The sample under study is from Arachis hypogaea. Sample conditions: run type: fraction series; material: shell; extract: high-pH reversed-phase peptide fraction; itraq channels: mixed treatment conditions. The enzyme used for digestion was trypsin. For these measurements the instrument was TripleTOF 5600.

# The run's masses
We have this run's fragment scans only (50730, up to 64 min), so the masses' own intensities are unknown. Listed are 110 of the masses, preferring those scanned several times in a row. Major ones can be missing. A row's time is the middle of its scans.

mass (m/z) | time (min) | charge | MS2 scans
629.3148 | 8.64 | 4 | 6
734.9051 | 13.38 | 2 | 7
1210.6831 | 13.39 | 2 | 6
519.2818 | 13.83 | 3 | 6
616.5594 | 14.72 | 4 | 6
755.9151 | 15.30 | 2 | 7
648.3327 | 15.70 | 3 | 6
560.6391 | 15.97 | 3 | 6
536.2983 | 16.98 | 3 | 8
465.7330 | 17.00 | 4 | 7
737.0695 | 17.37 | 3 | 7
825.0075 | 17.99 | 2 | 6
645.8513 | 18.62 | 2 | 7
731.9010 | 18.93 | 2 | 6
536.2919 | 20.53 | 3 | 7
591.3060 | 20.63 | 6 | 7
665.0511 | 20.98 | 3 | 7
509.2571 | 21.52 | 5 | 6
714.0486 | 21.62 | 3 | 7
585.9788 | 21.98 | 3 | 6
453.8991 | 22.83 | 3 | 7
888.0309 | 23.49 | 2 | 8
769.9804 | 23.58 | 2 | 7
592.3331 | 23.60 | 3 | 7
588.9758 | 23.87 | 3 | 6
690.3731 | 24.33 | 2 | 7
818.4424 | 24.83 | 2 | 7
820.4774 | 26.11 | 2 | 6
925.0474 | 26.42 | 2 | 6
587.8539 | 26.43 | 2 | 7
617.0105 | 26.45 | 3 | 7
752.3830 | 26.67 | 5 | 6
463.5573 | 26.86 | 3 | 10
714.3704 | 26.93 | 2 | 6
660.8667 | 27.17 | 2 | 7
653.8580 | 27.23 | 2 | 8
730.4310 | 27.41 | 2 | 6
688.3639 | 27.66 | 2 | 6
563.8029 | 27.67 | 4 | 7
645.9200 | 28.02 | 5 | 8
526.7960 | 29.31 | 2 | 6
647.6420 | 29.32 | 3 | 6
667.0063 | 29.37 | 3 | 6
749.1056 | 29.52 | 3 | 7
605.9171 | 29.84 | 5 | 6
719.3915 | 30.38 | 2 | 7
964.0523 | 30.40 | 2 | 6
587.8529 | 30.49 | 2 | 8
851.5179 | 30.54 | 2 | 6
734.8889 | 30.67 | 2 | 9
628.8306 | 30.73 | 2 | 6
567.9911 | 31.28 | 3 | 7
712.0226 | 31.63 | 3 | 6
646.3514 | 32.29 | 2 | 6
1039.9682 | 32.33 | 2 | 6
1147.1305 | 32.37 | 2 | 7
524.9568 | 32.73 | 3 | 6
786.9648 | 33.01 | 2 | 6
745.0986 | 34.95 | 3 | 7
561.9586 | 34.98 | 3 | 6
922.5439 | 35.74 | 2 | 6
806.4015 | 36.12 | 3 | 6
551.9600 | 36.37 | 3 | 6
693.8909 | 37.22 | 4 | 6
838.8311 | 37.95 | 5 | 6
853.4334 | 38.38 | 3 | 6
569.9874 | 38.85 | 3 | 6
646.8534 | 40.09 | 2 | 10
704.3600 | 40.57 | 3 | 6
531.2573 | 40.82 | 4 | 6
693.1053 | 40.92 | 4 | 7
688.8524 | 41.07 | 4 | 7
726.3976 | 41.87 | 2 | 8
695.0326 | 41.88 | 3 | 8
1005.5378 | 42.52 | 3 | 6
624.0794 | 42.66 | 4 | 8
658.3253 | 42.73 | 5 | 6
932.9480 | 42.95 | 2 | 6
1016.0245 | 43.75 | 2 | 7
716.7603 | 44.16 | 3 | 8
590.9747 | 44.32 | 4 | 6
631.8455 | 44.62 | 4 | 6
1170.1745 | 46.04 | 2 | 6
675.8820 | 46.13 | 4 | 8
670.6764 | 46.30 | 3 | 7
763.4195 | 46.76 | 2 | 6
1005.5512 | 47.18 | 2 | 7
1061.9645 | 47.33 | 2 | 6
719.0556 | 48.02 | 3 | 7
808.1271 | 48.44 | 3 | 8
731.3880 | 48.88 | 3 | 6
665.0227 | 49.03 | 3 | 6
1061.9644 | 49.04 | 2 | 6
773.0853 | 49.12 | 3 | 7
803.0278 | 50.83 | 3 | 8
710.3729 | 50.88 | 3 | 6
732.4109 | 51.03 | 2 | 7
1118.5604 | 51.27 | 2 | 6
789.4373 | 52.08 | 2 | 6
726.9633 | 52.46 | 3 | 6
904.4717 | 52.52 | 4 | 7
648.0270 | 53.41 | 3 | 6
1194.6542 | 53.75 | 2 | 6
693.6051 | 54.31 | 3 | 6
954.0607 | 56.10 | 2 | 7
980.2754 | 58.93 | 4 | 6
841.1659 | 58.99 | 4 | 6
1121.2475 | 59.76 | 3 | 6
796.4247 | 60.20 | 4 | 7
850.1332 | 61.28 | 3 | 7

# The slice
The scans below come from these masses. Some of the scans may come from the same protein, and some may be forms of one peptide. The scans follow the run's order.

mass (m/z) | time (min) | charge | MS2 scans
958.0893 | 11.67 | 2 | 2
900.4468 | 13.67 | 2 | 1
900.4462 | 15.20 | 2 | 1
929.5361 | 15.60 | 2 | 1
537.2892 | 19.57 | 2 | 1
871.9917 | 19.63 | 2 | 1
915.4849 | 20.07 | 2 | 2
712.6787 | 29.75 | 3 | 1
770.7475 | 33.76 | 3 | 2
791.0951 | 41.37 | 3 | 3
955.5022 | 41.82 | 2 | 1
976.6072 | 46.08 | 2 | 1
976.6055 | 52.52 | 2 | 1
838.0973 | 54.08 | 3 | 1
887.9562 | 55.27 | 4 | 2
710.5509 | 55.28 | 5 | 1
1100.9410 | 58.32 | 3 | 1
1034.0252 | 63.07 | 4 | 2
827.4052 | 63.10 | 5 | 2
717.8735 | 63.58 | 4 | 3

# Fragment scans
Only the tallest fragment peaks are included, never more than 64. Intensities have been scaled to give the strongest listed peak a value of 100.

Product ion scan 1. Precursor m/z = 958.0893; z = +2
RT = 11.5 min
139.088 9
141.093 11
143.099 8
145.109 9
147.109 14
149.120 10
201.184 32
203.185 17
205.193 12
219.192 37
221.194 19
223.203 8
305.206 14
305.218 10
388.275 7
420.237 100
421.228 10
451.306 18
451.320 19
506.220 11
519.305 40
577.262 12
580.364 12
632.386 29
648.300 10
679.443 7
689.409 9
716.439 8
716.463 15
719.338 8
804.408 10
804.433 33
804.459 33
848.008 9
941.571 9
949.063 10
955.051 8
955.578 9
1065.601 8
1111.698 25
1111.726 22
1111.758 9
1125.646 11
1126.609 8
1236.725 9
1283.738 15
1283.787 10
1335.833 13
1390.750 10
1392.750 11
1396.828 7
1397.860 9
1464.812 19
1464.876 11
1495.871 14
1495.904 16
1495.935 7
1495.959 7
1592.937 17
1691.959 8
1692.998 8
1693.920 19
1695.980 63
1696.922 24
Proposed sequence: [+304.2054]-DVLGDK[+304.2054]VEK[+304.2054] (prob. 99%)
Interpreted peaks: [(451.320, "y1"), (580.364, "y2"), (1111.726, "y4"), (1283.787, "y6"), (1495.935, "y8"), (420.237, "b1"), (519.305, "b2"), (632.386, "b3"), (689.409, "b4"), (804.433, "b5"), (1236.725, "b6"), (1335.833, "b7"), (1464.876, "b8"), (949.063, "prec-H2O(2+)")]

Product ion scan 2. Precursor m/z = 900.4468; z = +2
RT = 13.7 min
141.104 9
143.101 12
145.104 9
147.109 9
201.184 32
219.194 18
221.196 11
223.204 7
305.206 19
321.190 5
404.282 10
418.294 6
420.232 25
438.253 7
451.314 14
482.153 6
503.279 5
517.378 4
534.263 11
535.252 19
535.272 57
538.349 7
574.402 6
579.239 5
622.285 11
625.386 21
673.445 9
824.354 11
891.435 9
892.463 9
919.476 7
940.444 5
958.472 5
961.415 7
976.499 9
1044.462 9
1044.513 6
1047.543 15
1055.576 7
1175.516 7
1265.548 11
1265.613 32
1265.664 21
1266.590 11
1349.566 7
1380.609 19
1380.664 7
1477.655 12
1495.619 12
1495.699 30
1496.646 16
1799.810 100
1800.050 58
Proposed sequence: [+304.2054]-DN[+0.9840]SMAGYMSSK[+304.2054] (prob. 99%)
Interpreted peaks: [(451.314, "y1"), (538.349, "y2"), (625.386, "y3"), (919.476, "y5"), (976.499, "y6"), (1047.543, "y7"), (1265.613, "y9"), (1380.664, "y10"), (420.232, "b1"), (535.272, "b2"), (1044.462, "b7"), (1175.516, "b8"), (1349.566, "b10"), (891.435, "prec-H2O(2+)")]

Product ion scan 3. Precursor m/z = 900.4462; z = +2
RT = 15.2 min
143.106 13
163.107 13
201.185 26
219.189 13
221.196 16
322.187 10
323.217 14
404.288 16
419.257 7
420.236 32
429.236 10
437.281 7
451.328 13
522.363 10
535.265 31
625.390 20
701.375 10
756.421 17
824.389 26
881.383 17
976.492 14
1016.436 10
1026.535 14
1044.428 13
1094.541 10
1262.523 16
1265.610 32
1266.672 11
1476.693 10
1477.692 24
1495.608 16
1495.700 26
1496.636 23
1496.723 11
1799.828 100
Same precursor as scan 2, but 2 min later. Recurring here: that scan's b1, b2, y3, y6 and y9.
Proposed sequence: [+304.2054]-DN[+0.9840]SMAGYMSSK[+304.2054] (prob. 98%)
Interpreted peaks: [(625.390, "y3"), (756.421, "y4"), (976.492, "y6"), (1265.610, "y9"), (420.236, "b1"), (535.265, "b2"), (824.389, "b5"), (881.383, "b6"), (1262.523, "b9")]

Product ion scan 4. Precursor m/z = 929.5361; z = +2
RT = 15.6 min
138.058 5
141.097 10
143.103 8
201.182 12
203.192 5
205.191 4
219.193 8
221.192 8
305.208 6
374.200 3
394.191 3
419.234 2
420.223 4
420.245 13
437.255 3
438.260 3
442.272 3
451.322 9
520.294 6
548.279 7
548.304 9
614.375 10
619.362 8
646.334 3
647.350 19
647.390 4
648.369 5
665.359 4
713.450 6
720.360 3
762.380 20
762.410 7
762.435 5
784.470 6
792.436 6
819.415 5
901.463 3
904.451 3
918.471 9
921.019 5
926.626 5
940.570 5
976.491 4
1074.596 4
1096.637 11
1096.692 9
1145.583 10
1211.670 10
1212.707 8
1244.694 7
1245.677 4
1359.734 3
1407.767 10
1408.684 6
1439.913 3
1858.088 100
Proposed sequence: [+304.2054]-DQVN[+0.9840]GVGVAVYK[+304.2054] (prob. 98%)
Interpreted peaks: [(451.322, "y1"), (614.375, "y2"), (713.450, "y3"), (940.570, "y6"), (1211.670, "y9"), (420.245, "b1"), (548.304, "b2"), (762.380, "b4"), (819.415, "b5"), (918.471, "b6"), (1244.694, "b10"), (1407.767, "b11"), (901.463, "b6-NH3"), (520.294, "a2"), (619.362, "a3"), (921.019, "prec-NH3(2+)")]

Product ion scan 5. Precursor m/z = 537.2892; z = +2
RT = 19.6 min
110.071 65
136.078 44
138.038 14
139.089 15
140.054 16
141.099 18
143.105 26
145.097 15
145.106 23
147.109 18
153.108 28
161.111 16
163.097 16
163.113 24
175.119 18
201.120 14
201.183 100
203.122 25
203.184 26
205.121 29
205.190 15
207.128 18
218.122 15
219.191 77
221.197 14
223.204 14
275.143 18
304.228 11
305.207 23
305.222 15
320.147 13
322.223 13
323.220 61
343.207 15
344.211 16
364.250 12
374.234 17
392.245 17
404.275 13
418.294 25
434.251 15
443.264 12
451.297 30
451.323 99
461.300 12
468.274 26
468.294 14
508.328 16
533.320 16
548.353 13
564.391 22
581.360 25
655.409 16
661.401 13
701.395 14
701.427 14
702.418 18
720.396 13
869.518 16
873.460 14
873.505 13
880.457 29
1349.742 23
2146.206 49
Proposed sequence: no confident match

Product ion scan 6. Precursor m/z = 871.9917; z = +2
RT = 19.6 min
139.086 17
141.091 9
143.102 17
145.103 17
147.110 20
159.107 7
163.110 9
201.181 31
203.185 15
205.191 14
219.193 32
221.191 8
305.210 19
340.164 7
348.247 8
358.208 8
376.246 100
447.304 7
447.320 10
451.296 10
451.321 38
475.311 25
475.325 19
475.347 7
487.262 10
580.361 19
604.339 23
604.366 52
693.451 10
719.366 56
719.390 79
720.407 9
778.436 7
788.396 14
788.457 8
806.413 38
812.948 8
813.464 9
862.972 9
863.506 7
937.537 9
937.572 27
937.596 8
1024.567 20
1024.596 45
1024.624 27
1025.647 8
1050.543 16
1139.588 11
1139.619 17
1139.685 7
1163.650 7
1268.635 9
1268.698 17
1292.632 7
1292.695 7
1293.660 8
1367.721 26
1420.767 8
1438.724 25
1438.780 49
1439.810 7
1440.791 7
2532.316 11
Proposed sequence: [+304.2054]-AVEN[+0.9840]SPFLEK[+304.2054] (prob. 99%)
Interpreted peaks: [(451.321, "y1"), (580.361, "y2"), (693.451, "y3"), (937.572, "y5"), (1024.596, "y6"), (1139.619, "y7"), (1367.721, "y9"), (376.246, "b1"), (475.325, "b2"), (604.366, "b3"), (719.390, "b4"), (806.413, "b5"), (1050.543, "b7"), (788.396, "b5-H2O"), (447.320, "a2"), (862.972, "prec-H2O(2+)")]

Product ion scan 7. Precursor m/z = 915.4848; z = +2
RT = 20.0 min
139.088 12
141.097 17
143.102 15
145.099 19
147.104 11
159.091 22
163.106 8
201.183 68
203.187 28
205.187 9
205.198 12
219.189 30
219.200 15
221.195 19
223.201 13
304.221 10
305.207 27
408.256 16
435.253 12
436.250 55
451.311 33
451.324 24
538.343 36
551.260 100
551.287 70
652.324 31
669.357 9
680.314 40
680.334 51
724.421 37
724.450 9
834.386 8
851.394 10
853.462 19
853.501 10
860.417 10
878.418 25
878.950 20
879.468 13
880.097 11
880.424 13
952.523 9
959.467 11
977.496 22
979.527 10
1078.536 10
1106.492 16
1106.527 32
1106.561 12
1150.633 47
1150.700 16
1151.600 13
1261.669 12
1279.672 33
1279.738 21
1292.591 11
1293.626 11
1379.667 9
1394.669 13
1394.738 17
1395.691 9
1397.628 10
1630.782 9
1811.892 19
Proposed sequence: [+304.2054]-MDEPTVEWSK[+304.2054] (prob. 99%)
Interpreted peaks: [(451.324, "y1"), (538.343, "y2"), (724.421, "y3"), (853.462, "y4"), (952.523, "y5"), (1150.633, "y7"), (1279.672, "y8"), (1394.738, "y9"), (436.250, "b1"), (551.287, "b2"), (680.314, "b3"), (878.418, "b5"), (977.496, "b6"), (1106.527, "b7"), (1292.591, "b8"), (1379.667, "b9"), (1261.669, "y8-H2O"), (860.417, "b5-H2O"), (959.467, "b6-H2O"), (408.256, "a1"), (652.324, "a3"), (1078.536, "a7"), (159.091, "immonium W")]

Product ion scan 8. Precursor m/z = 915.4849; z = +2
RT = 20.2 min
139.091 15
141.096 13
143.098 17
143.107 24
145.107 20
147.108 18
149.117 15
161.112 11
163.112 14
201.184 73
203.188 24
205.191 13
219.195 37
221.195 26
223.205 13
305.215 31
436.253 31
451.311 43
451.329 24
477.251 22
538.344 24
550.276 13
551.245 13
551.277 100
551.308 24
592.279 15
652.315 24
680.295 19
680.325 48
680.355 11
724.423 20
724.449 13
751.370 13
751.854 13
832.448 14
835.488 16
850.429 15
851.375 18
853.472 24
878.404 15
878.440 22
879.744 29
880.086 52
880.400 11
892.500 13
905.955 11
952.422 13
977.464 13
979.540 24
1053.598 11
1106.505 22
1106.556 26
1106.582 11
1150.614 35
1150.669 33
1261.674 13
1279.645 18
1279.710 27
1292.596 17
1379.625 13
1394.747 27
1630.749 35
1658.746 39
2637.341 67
Same precursor as scan 7 and at about the same time. Recurring here: that scan's b1, b2, b3, b8, y2, y3 and y4.
Proposed sequence: [+304.2054]-MDEPTVEWSK[+304.2054] (prob. 99%)
Interpreted peaks: [(451.311, "y1"), (538.344, "y2"), (724.423, "y3"), (853.472, "y4"), (1053.598, "y6"), (436.253, "b1"), (551.277, "b2"), (680.325, "b3"), (878.440, "b5"), (1106.556, "b7"), (1292.596, "b8"), (1379.625, "b9"), (1261.674, "y8-H2O"), (652.315, "a3"), (850.429, "a5")]

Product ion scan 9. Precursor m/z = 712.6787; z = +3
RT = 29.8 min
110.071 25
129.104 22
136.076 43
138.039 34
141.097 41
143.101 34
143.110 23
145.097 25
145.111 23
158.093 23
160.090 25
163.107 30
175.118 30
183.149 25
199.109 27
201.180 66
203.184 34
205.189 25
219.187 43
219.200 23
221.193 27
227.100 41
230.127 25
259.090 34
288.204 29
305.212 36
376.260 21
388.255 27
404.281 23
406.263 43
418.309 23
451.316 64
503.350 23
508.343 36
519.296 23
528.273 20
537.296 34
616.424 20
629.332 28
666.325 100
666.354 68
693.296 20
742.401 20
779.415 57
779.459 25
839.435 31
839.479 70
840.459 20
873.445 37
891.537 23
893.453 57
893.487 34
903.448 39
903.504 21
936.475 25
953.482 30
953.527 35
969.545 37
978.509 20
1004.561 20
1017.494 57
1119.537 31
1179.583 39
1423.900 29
Proposed sequence: [+304.2054]-TMEINPENPIM[+15.9949]EELR (prob. 99%)
Interpreted peaks: [(175.118, "y1"), (288.204, "y2"), (903.448, "y7"), (1017.494, "y8"), (406.263, "b1"), (537.296, "b2"), (666.354, "b3"), (779.415, "b4"), (893.487, "b5"), (1119.537, "b7"), (158.093, "y1-NH3"), (528.273, "y4-H2O"), (742.401, "y6-CH4SO"), (1179.583, "y10-CH4SO"), (519.296, "b2-H2O"), (305.212, "intact tag")]

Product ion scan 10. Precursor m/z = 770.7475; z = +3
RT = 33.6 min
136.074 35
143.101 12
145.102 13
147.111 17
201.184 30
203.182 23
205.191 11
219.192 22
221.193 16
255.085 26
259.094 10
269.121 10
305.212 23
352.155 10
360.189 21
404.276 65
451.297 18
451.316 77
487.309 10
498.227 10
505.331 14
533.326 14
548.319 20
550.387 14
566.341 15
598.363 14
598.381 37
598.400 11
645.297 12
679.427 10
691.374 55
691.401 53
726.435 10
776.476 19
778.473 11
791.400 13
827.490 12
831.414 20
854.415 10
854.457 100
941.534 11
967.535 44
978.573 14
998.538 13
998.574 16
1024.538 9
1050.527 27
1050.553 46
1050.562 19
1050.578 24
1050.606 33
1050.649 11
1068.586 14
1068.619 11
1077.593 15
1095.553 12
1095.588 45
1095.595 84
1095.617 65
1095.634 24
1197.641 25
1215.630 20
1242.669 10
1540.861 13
Proposed sequence: [+304.2054]-VTGEYLTFPGGGTQFK[+304.2054] (prob. 99%)
Interpreted peaks: [(451.316, "y1"), (598.381, "y2"), (726.435, "y3"), (827.490, "y4"), (941.534, "y6"), (998.574, "y7"), (1095.617, "y8"), (548.319, "y8(2+)"), (1242.669, "y9"), (404.276, "b1"), (505.331, "b2"), (691.401, "b4"), (854.457, "b5"), (967.535, "b6"), (1068.586, "b7"), (1077.593, "y8-H2O"), (487.309, "b2-H2O"), (1050.578, "b7-H2O"), (1197.641, "b8-H2O"), (498.227, "internal PGGGTQ"), (136.074, "immonium Y"), (305.212, "intact tag")]

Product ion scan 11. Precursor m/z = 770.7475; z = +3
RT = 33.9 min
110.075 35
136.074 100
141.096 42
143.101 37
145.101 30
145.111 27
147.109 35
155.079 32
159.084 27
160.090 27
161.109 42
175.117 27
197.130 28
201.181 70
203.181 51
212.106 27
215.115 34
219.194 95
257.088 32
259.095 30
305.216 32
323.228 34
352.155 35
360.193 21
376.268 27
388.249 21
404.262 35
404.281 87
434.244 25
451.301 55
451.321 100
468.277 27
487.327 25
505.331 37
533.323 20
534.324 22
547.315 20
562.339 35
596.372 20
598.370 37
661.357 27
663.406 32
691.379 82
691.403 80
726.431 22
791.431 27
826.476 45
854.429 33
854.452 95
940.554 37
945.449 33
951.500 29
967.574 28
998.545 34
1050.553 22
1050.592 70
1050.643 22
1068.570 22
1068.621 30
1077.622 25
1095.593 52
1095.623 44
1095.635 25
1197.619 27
The same precursor as scan 10 and at about the same time. Shared peaks include that scan's b1, b2, b4, b5, b7, y1, y3 and y8.
Proposed sequence: [+304.2054]-VTGEYLTFPGGGTQFK[+304.2054] (prob. 99%)
Interpreted peaks: [(451.321, "y1"), (726.431, "y3"), (998.545, "y7"), (1095.623, "y8"), (404.281, "b1"), (505.331, "b2"), (562.339, "b3"), (691.403, "b4"), (854.452, "b5"), (1068.570, "b7"), (434.244, "y5-NH3(2+)"), (487.327, "b2-H2O"), (1050.592, "b7-H2O"), (136.074, "immonium Y")]

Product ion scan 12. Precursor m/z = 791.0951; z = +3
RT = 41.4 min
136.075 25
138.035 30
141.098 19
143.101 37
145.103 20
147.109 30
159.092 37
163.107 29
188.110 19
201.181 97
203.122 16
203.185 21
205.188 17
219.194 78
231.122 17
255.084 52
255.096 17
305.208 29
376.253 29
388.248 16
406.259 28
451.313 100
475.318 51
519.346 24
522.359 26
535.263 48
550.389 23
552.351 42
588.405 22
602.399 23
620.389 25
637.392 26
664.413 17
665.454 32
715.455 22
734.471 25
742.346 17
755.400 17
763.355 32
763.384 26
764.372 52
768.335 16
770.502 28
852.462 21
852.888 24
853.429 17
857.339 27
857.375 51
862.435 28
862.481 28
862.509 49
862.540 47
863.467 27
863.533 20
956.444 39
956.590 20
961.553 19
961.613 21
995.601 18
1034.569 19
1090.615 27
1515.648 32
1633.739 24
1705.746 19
Proposed sequence: [+304.2054]-AVIISWVTTDEPGSC[+57.0215]K[+304.2054] (prob. 90%)
Interpreted peaks: [(451.313, "y1"), (755.400, "y4"), (852.462, "y5"), (376.253, "b1"), (475.318, "b2"), (588.405, "b3"), (770.502, "b5-H2O"), (956.590, "b6-H2O"), (159.092, "immonium W")]

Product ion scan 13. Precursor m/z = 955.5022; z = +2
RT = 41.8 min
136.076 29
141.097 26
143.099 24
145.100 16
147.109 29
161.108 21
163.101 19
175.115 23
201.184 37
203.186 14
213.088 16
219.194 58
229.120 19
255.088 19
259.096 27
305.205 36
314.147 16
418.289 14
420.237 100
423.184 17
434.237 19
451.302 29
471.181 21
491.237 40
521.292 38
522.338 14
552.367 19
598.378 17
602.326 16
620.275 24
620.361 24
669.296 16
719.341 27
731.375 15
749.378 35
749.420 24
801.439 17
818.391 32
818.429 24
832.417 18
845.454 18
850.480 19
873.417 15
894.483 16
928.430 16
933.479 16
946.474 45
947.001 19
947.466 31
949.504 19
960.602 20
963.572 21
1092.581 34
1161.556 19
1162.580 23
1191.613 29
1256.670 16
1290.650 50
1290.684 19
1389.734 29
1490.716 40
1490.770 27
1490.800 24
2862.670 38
Proposed sequence: [+304.2054]-DTVETIEVVENMAR (prob. 99%)
Interpreted peaks: [(491.237, "y4"), (620.275, "y5"), (719.341, "y6"), (818.429, "y7"), (947.466, "y8"), (1290.650, "y11"), (1389.734, "y12"), (1490.770, "y13"), (420.237, "b1"), (521.292, "b2"), (620.361, "b3"), (1092.581, "b7"), (1290.684, "b9"), (731.375, "b4-H2O"), (946.474, "prec-H2O(2+)"), (947.001, "prec-NH3(2+)")]

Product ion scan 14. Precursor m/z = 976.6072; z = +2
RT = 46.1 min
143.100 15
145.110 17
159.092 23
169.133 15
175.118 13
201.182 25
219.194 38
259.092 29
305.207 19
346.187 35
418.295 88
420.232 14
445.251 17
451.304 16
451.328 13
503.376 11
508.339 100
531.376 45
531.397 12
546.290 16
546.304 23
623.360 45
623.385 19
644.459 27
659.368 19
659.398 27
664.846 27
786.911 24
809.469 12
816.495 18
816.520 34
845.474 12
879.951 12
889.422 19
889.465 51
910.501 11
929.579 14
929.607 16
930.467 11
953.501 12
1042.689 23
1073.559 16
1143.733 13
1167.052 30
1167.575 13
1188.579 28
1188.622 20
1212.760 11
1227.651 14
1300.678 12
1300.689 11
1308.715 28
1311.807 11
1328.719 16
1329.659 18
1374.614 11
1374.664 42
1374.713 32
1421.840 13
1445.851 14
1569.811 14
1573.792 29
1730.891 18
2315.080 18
Proposed sequence: [+304.2054]-LILGDIITSVN[+0.9840]GK[+304.2054] (prob. 90%)
Interpreted peaks: [(508.339, "y2"), (623.360, "y3"), (809.469, "y5"), (910.501, "y6"), (1308.715, "y10"), (1421.840, "y11"), (418.295, "b1"), (531.376, "b2"), (644.459, "b3"), (816.520, "b5"), (929.607, "b6"), (1042.689, "b7"), (1143.733, "b8"), (1212.760, "b9-H2O"), (1311.807, "b10-H2O")]

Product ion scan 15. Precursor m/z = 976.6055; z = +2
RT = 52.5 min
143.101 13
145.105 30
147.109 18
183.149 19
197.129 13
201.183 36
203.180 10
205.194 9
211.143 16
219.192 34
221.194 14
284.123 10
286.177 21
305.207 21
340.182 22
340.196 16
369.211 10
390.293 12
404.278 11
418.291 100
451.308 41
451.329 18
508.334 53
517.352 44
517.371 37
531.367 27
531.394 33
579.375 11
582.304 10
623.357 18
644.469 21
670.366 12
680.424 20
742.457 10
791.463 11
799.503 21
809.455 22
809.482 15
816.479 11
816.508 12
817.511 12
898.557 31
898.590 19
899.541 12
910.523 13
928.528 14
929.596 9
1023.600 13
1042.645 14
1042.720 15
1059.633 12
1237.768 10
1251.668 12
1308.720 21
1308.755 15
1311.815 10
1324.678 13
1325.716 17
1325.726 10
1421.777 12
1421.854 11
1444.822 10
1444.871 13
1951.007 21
Same precursor as scan 14, but 6 min later. Shared peaks include that scan's b1, b3, b5, b6, y2, y3, y5 and y10.
Proposed sequence: [+304.2054]-LILGDIITSVN[+0.9840]GK[+304.2054] (prob. 70%) / none of these (prob. 30%)
Interpreted peaks: [(451.308, "y1"), (508.334, "y2"), (623.357, "y3"), (809.455, "y5"), (910.523, "y6"), (1023.600, "y7"), (1308.720, "y10"), (418.291, "b1"), (644.469, "b3"), (816.508, "b5"), (929.596, "b6"), (1444.871, "b11"), (791.463, "y5-H2O"), (1311.815, "b10-H2O"), (390.293, "a1"), (817.511, "b5+i")]

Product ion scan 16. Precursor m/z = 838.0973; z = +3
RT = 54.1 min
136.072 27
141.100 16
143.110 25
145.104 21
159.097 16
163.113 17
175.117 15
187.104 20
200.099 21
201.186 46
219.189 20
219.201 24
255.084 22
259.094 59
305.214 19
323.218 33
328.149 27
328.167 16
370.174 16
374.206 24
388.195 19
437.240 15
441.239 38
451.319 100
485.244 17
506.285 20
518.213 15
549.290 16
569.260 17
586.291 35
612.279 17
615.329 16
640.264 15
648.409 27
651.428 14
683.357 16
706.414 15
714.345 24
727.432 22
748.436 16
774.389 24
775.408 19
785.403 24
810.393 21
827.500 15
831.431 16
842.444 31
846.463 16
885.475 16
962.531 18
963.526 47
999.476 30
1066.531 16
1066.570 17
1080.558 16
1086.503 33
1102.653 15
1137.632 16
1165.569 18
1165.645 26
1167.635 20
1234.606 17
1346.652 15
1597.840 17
Proposed sequence: [+304.2054]-MLVGM[+15.9949]VDVIFSDVAQPDQAR selected as M+1 (prob. 60%) / [+304.2054]-M[+15.9949]LVGMVDVIFSDVAQPDQAR selected as M+1 (prob. 15%) / none of these (prob. 25%)
Positional isomers that this scan does not fully resolve.
Interpreted peaks for the first candidate: [(175.117, "y1"), (374.206, "y3"), (586.291, "y5"), (714.345, "y6"), (785.403, "y7"), (999.476, "y9"), (1086.503, "y10"), (1346.652, "y12"), (648.409, "b3"), (1066.570, "b7"), (1165.645, "b8"), (569.260, "y5-NH3")]

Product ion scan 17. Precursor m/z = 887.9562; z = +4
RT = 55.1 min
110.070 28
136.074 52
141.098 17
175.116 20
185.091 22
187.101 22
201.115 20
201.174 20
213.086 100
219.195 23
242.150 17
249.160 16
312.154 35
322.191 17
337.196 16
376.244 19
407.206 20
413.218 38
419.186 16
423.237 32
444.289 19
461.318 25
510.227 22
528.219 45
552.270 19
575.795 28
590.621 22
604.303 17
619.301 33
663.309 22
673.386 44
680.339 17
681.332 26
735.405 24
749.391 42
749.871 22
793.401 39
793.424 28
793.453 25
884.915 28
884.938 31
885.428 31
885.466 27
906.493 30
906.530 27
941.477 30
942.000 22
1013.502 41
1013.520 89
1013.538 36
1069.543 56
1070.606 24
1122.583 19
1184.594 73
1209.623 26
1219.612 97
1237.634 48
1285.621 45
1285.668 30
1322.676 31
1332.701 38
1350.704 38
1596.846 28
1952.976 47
Proposed sequence: [+304.2054]-RPDAGPDHSIFVGDLAPDVTDYLLQETFR (prob. 99%)
Interpreted peaks: [(175.116, "y1"), (322.191, "y2"), (423.237, "y3"), (552.270, "y4"), (680.339, "y5"), (793.424, "y6"), (906.493, "y7"), (1184.594, "y9"), (1285.621, "y10"), (461.318, "b1"), (673.386, "b3"), (337.196, "b3(2+)"), (1013.538, "b7"), (575.795, "b8(2+)"), (1237.634, "b9"), (413.218, "b9(3+)"), (1350.704, "b10"), (749.391, "b11(2+)"), (1596.846, "b12"), (884.938, "b14(2+)"), (941.477, "b15(2+)"), (1952.976, "b16"), (663.309, "y5-NH3"), (1219.612, "b9-H2O"), (1332.701, "b10-H2O"), (1209.623, "a9"), (185.091, "internal PD-CO"), (213.086, "internal PD"), (242.150, "internal LQ"), (312.154, "internal PDV"), (110.070, "immonium H"), (136.074, "immonium Y")]

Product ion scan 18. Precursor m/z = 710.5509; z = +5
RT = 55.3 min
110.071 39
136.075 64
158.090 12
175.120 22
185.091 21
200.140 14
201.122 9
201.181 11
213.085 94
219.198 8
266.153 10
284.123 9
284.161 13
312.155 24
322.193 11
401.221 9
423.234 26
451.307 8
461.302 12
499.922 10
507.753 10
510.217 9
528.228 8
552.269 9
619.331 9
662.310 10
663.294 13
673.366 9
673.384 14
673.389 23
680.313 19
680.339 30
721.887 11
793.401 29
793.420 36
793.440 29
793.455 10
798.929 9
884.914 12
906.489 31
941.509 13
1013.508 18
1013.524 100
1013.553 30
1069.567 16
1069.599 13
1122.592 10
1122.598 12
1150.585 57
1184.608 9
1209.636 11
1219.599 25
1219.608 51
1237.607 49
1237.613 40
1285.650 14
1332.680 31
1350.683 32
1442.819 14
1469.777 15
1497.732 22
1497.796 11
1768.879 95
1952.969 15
Same neutral mass as scan 17, in a different charge state and at about the same time. Shared peaks include scan 17's y2, y3, y4, y5, y6, y7, y9 and y10.
Proposed sequence: [+304.2054]-RPDAGPDHSIFVGDLAPDVTDYLLQETFR (prob. 99%)
Interpreted peaks: [(175.120, "y1"), (322.193, "y2"), (423.234, "y3"), (552.269, "y4"), (680.339, "y5"), (793.420, "y6"), (906.489, "y7"), (1069.567, "y8"), (1184.608, "y9"), (1285.650, "y10"), (1952.969, "y17"), (673.389, "b3"), (1013.524, "b7"), (1150.585, "b8"), (1237.613, "b9"), (1350.683, "b10"), (1497.796, "b11"), (499.922, "b11(3+)"), (798.929, "b12(2+)"), (1768.879, "b14"), (941.509, "b15(2+)"), (158.090, "y1-NH3"), (1219.608, "b9-H2O"), (1332.680, "b10-H2O"), (1122.592, "a8"), (1469.777, "a11"), (185.091, "internal PD-CO"), (201.122, "internal SI"), (213.085, "internal PD"), (284.123, "internal PDA"), (312.155, "internal PDV"), (528.228, "internal PDVTD"), (110.071, "immonium H"), (136.075, "immonium Y")]

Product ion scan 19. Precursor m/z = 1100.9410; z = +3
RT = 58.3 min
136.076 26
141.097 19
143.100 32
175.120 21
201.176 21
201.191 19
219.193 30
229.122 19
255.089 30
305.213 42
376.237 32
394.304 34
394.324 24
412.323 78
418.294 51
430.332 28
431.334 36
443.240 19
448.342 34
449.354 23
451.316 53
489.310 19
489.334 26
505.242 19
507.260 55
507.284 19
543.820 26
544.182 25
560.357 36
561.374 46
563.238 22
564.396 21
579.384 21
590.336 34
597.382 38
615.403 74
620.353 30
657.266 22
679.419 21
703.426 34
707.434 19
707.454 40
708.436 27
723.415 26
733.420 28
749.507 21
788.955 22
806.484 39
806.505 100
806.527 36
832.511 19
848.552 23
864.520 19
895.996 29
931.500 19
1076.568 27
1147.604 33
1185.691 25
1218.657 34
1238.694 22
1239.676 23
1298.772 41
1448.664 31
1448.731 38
Proposed sequence: [+304.2054]-K[+304.2054]GYEVLFMVDAIDEYAVGQLK[+304.2054] (prob. 90%)
Interpreted peaks: [(451.316, "y1"), (564.396, "y2"), (848.552, "y5"), (543.820, "b4(2+)"), (1185.691, "b5"), (1298.772, "b6"), (788.955, "b8(2+)"), (895.996, "b10(2+)"), (931.500, "b11(2+)"), (1218.657, "b16-NH3(2+)"), (136.076, "immonium Y"), (305.213, "intact tag")]

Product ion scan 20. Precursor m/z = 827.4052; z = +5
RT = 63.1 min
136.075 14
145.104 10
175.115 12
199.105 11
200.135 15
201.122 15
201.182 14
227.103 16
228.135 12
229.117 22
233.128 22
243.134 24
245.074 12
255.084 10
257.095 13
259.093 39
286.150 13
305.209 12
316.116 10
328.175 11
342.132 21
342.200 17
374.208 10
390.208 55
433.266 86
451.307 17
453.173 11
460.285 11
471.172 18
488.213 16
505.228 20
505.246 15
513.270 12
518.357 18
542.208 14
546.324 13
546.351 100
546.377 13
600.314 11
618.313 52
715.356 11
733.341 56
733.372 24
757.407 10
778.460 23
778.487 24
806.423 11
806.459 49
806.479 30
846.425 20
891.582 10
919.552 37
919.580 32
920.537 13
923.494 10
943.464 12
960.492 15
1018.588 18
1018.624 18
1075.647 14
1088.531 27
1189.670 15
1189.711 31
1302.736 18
Proposed sequence: [+304.2054]-QLPYLVGNIVEILEMNPEDEAEEDGANIDLDSQR (prob. 90%)
Interpreted peaks: [(175.115, "y1"), (390.208, "y3"), (505.228, "y4"), (618.313, "y5"), (733.341, "y6"), (846.425, "y7"), (960.492, "y8"), (1088.531, "y10"), (433.266, "b1"), (546.351, "b2"), (806.479, "b4"), (919.552, "b5"), (1018.624, "b6"), (1075.647, "b7"), (1189.670, "b8"), (286.150, "y2-NH3"), (488.213, "y4-NH3"), (600.314, "y5-H2O"), (943.464, "y8-NH3"), (518.357, "a2"), (199.105, "internal PE-CO"), (201.122, "internal VE-CO"), (227.103, "internal PE"), (228.135, "internal NI"), (229.117, "internal VE"), (243.134, "internal EI"), (245.074, "internal ED"), (259.093, "internal EE"), (342.200, "internal IVE"), (374.208, "internal LPY"), (471.172, "internal PEDE"), (542.208, "internal PEDEA"), (136.075, "immonium Y"), (305.209, "intact tag")]

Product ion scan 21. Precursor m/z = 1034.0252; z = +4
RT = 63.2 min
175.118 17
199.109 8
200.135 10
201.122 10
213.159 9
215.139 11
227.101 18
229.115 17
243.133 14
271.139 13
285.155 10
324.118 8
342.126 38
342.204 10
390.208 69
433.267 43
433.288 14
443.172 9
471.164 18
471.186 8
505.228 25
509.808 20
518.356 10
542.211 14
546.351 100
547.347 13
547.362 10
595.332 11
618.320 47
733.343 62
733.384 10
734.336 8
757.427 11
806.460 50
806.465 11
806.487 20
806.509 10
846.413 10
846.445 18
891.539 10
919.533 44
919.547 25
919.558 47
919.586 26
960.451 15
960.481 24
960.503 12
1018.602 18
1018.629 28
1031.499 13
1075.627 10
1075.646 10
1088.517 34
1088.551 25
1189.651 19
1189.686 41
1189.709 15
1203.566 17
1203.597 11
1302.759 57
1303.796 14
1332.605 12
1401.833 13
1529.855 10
The same neutral mass as scan 20, in a different charge state and at about the same time. Recurring here: scan 20's b8, y1, y3, y4, y5, y6, y8 and y10.
Proposed sequence: [+304.2054]-QLPYLVGNIVEILEMNPEDEAEEDGANIDLDSQR (prob. 99%)
Interpreted peaks: [(175.118, "y1"), (390.208, "y3"), (505.228, "y4"), (618.320, "y5"), (733.343, "y6"), (846.445, "y7"), (960.481, "y8"), (1031.499, "y9"), (1088.517, "y10"), (1203.566, "y11"), (1332.605, "y12"), (433.267, "b1"), (546.351, "b2"), (806.465, "b4"), (919.558, "b5"), (1018.629, "b6"), (1075.646, "b7"), (1189.686, "b8"), (1302.759, "b9"), (1401.833, "b10"), (518.356, "a2"), (213.159, "internal LV"), (215.139, "internal EI-CO"), (227.101, "internal PE"), (243.133, "internal EI"), (271.139, "internal VGN"), (285.155, "internal GNI"), (324.118, "internal PED-H2O"), (342.126, "internal PED"), (542.211, "internal PEDEA")]

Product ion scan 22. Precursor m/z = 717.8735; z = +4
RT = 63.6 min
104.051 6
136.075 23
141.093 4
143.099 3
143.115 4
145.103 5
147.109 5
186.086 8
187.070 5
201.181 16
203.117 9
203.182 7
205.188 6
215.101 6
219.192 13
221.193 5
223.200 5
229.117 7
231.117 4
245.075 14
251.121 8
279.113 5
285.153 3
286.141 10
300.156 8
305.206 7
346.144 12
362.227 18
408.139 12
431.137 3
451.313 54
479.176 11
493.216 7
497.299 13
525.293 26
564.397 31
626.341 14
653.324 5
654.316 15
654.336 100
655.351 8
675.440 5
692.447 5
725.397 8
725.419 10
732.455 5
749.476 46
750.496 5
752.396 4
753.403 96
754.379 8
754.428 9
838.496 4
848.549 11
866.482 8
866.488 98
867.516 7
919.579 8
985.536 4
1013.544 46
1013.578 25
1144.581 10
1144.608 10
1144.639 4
Compared with scan 19, the neutral mass is about 432.34 Da lighter. Recurring here: that scan's y1, y2 and y5.
Proposed sequence: [+304.2054]-GYEVLFMVDAIDEYAVGQLK[+304.2054] (prob. 99%)
Interpreted peaks: [(451.313, "y1"), (564.397, "y2"), (692.447, "y3"), (749.476, "y4"), (848.549, "y5"), (919.579, "y6"), (362.227, "b1"), (525.293, "b2"), (654.336, "b3"), (753.403, "b4"), (866.488, "b5"), (1013.544, "b6"), (1144.608, "b7"), (732.455, "y4-NH3"), (655.351, "y9-NH3(2+)"), (497.299, "a2"), (626.341, "a3"), (838.496, "a5"), (186.086, "internal GQ"), (187.070, "internal DA"), (215.101, "internal VD"), (229.117, "internal EV"), (245.075, "internal DE"), (251.121, "internal FM-CO"), (279.113, "internal FM"), (285.153, "internal VGQ"), (408.139, "internal DEY"), (479.176, "internal DEYA"), (104.051, "immonium M"), (136.075, "immonium Y")]

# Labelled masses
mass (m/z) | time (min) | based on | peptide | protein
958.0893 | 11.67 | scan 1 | [+304.2054]-DVLGDK[+304.2054]VEK[+304.2054] | Histidine kinase/HSP90-like ATPase domain-containing protein (A0A445C2X2)
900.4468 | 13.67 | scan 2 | [+304.2054]-DN[+0.9840]SMAGYMSSK[+304.2054] | a variant or close relative of Histidine kinase/HSP90-like ATPase domain-containing protein (A0A445C2X2)
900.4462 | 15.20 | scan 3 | [+304.2054]-DN[+0.9840]SMAGYMSSK[+304.2054] | a variant or close relative of Histidine kinase/HSP90-like ATPase domain-containing protein (A0A445C2X2)
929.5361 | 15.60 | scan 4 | [+304.2054]-DQVN[+0.9840]GVGVAVYK[+304.2054] | Methyltransferase (A0A445B4Z9)
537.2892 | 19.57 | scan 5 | unlabelled | -
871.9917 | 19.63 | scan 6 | [+304.2054]-AVEN[+0.9840]SPFLEK[+304.2054] | Histidine kinase/HSP90-like ATPase domain-containing protein (A0A445C2X2)
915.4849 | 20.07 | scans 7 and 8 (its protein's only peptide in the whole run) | [+304.2054]-MDEPTVEWSK[+304.2054] | Tr-type G domain-containing protein (A0A444Z0T7) (rests on one peptide)
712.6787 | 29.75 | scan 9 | [+304.2054]-TMEINPENPIM[+15.9949]EELR | Histidine kinase/HSP90-like ATPase domain-containing protein (A0A445C2X2)
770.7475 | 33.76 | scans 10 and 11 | [+304.2054]-VTGEYLTFPGGGTQFK[+304.2054] | Methyltransferase (A0A445B4Z9)
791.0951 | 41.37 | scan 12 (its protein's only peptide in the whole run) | [+304.2054]-AVIISWVTTDEPGSC[+57.0215]K[+304.2054] | Purple acid phosphatase (A0A445EMV2) (rests on one peptide)
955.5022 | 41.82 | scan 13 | [+304.2054]-DTVETIEVVENMAR | Methyltransferase (A0A445B4Z9)
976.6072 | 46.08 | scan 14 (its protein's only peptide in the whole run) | [+304.2054]-LILGDIITSVN[+0.9840]GK[+304.2054] | PDZ domain-containing protein (A0A445D108) (rests on one peptide)
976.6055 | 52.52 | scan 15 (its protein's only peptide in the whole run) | [+304.2054]-LILGDIITSVN[+0.9840]GK[+304.2054] (uncertain) | PDZ domain-containing protein (A0A445D108), if the peptide is right (rests on one peptide)
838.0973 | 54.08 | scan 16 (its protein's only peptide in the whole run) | [+304.2054]-MLVGM[+15.9949]VDVIFSDVAQPDQAR selected as M+1 (uncertain) | Mediator of RNA polymerase II transcription subunit 36a (A0A445E4F1), if the peptide is right (rests on one peptide)
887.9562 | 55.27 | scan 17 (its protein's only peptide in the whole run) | [+304.2054]-RPDAGPDHSIFVGDLAPDVTDYLLQETFR | RRM domain-containing protein (A0A445E492) (rests on one peptide)
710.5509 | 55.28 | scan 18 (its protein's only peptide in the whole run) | [+304.2054]-RPDAGPDHSIFVGDLAPDVTDYLLQETFR | RRM domain-containing protein (A0A445E492) (rests on one peptide)
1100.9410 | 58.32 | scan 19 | [+304.2054]-K[+304.2054]GYEVLFMVDAIDEYAVGQLK[+304.2054] | a variant or close relative of Histidine kinase/HSP90-like ATPase domain-containing protein (A0A445C2X2)
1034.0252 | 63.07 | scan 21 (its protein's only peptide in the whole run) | [+304.2054]-QLPYLVGNIVEILEMNPEDEAEEDGANIDLDSQR | AAA+ ATPase domain-containing protein (A0A444YJW3) (rests on one peptide)
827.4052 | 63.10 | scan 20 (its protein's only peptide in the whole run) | [+304.2054]-QLPYLVGNIVEILEMNPEDEAEEDGANIDLDSQR | AAA+ ATPase domain-containing protein (A0A444YJW3) (rests on one peptide)
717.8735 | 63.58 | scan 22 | [+304.2054]-GYEVLFMVDAIDEYAVGQLK[+304.2054] | a variant or close relative of Histidine kinase/HSP90-like ATPase domain-containing protein (A0A445C2X2)

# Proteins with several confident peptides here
- Scans 1, 2, 3, 6, 9, 19 and 22: 6 peptides of Histidine kinase/HSP90-like ATPase domain-containing protein (Ahy_A07g031110, A0A445C2X2) or of its close relatives.
- Scans 4, 10, 11 and 13: 3 peptides of Methyltransferase (Ahy_A10g048378, A0A445B4Z9). These scans cover residues 339-354, 512-523 and 732-745 of its 783 residues.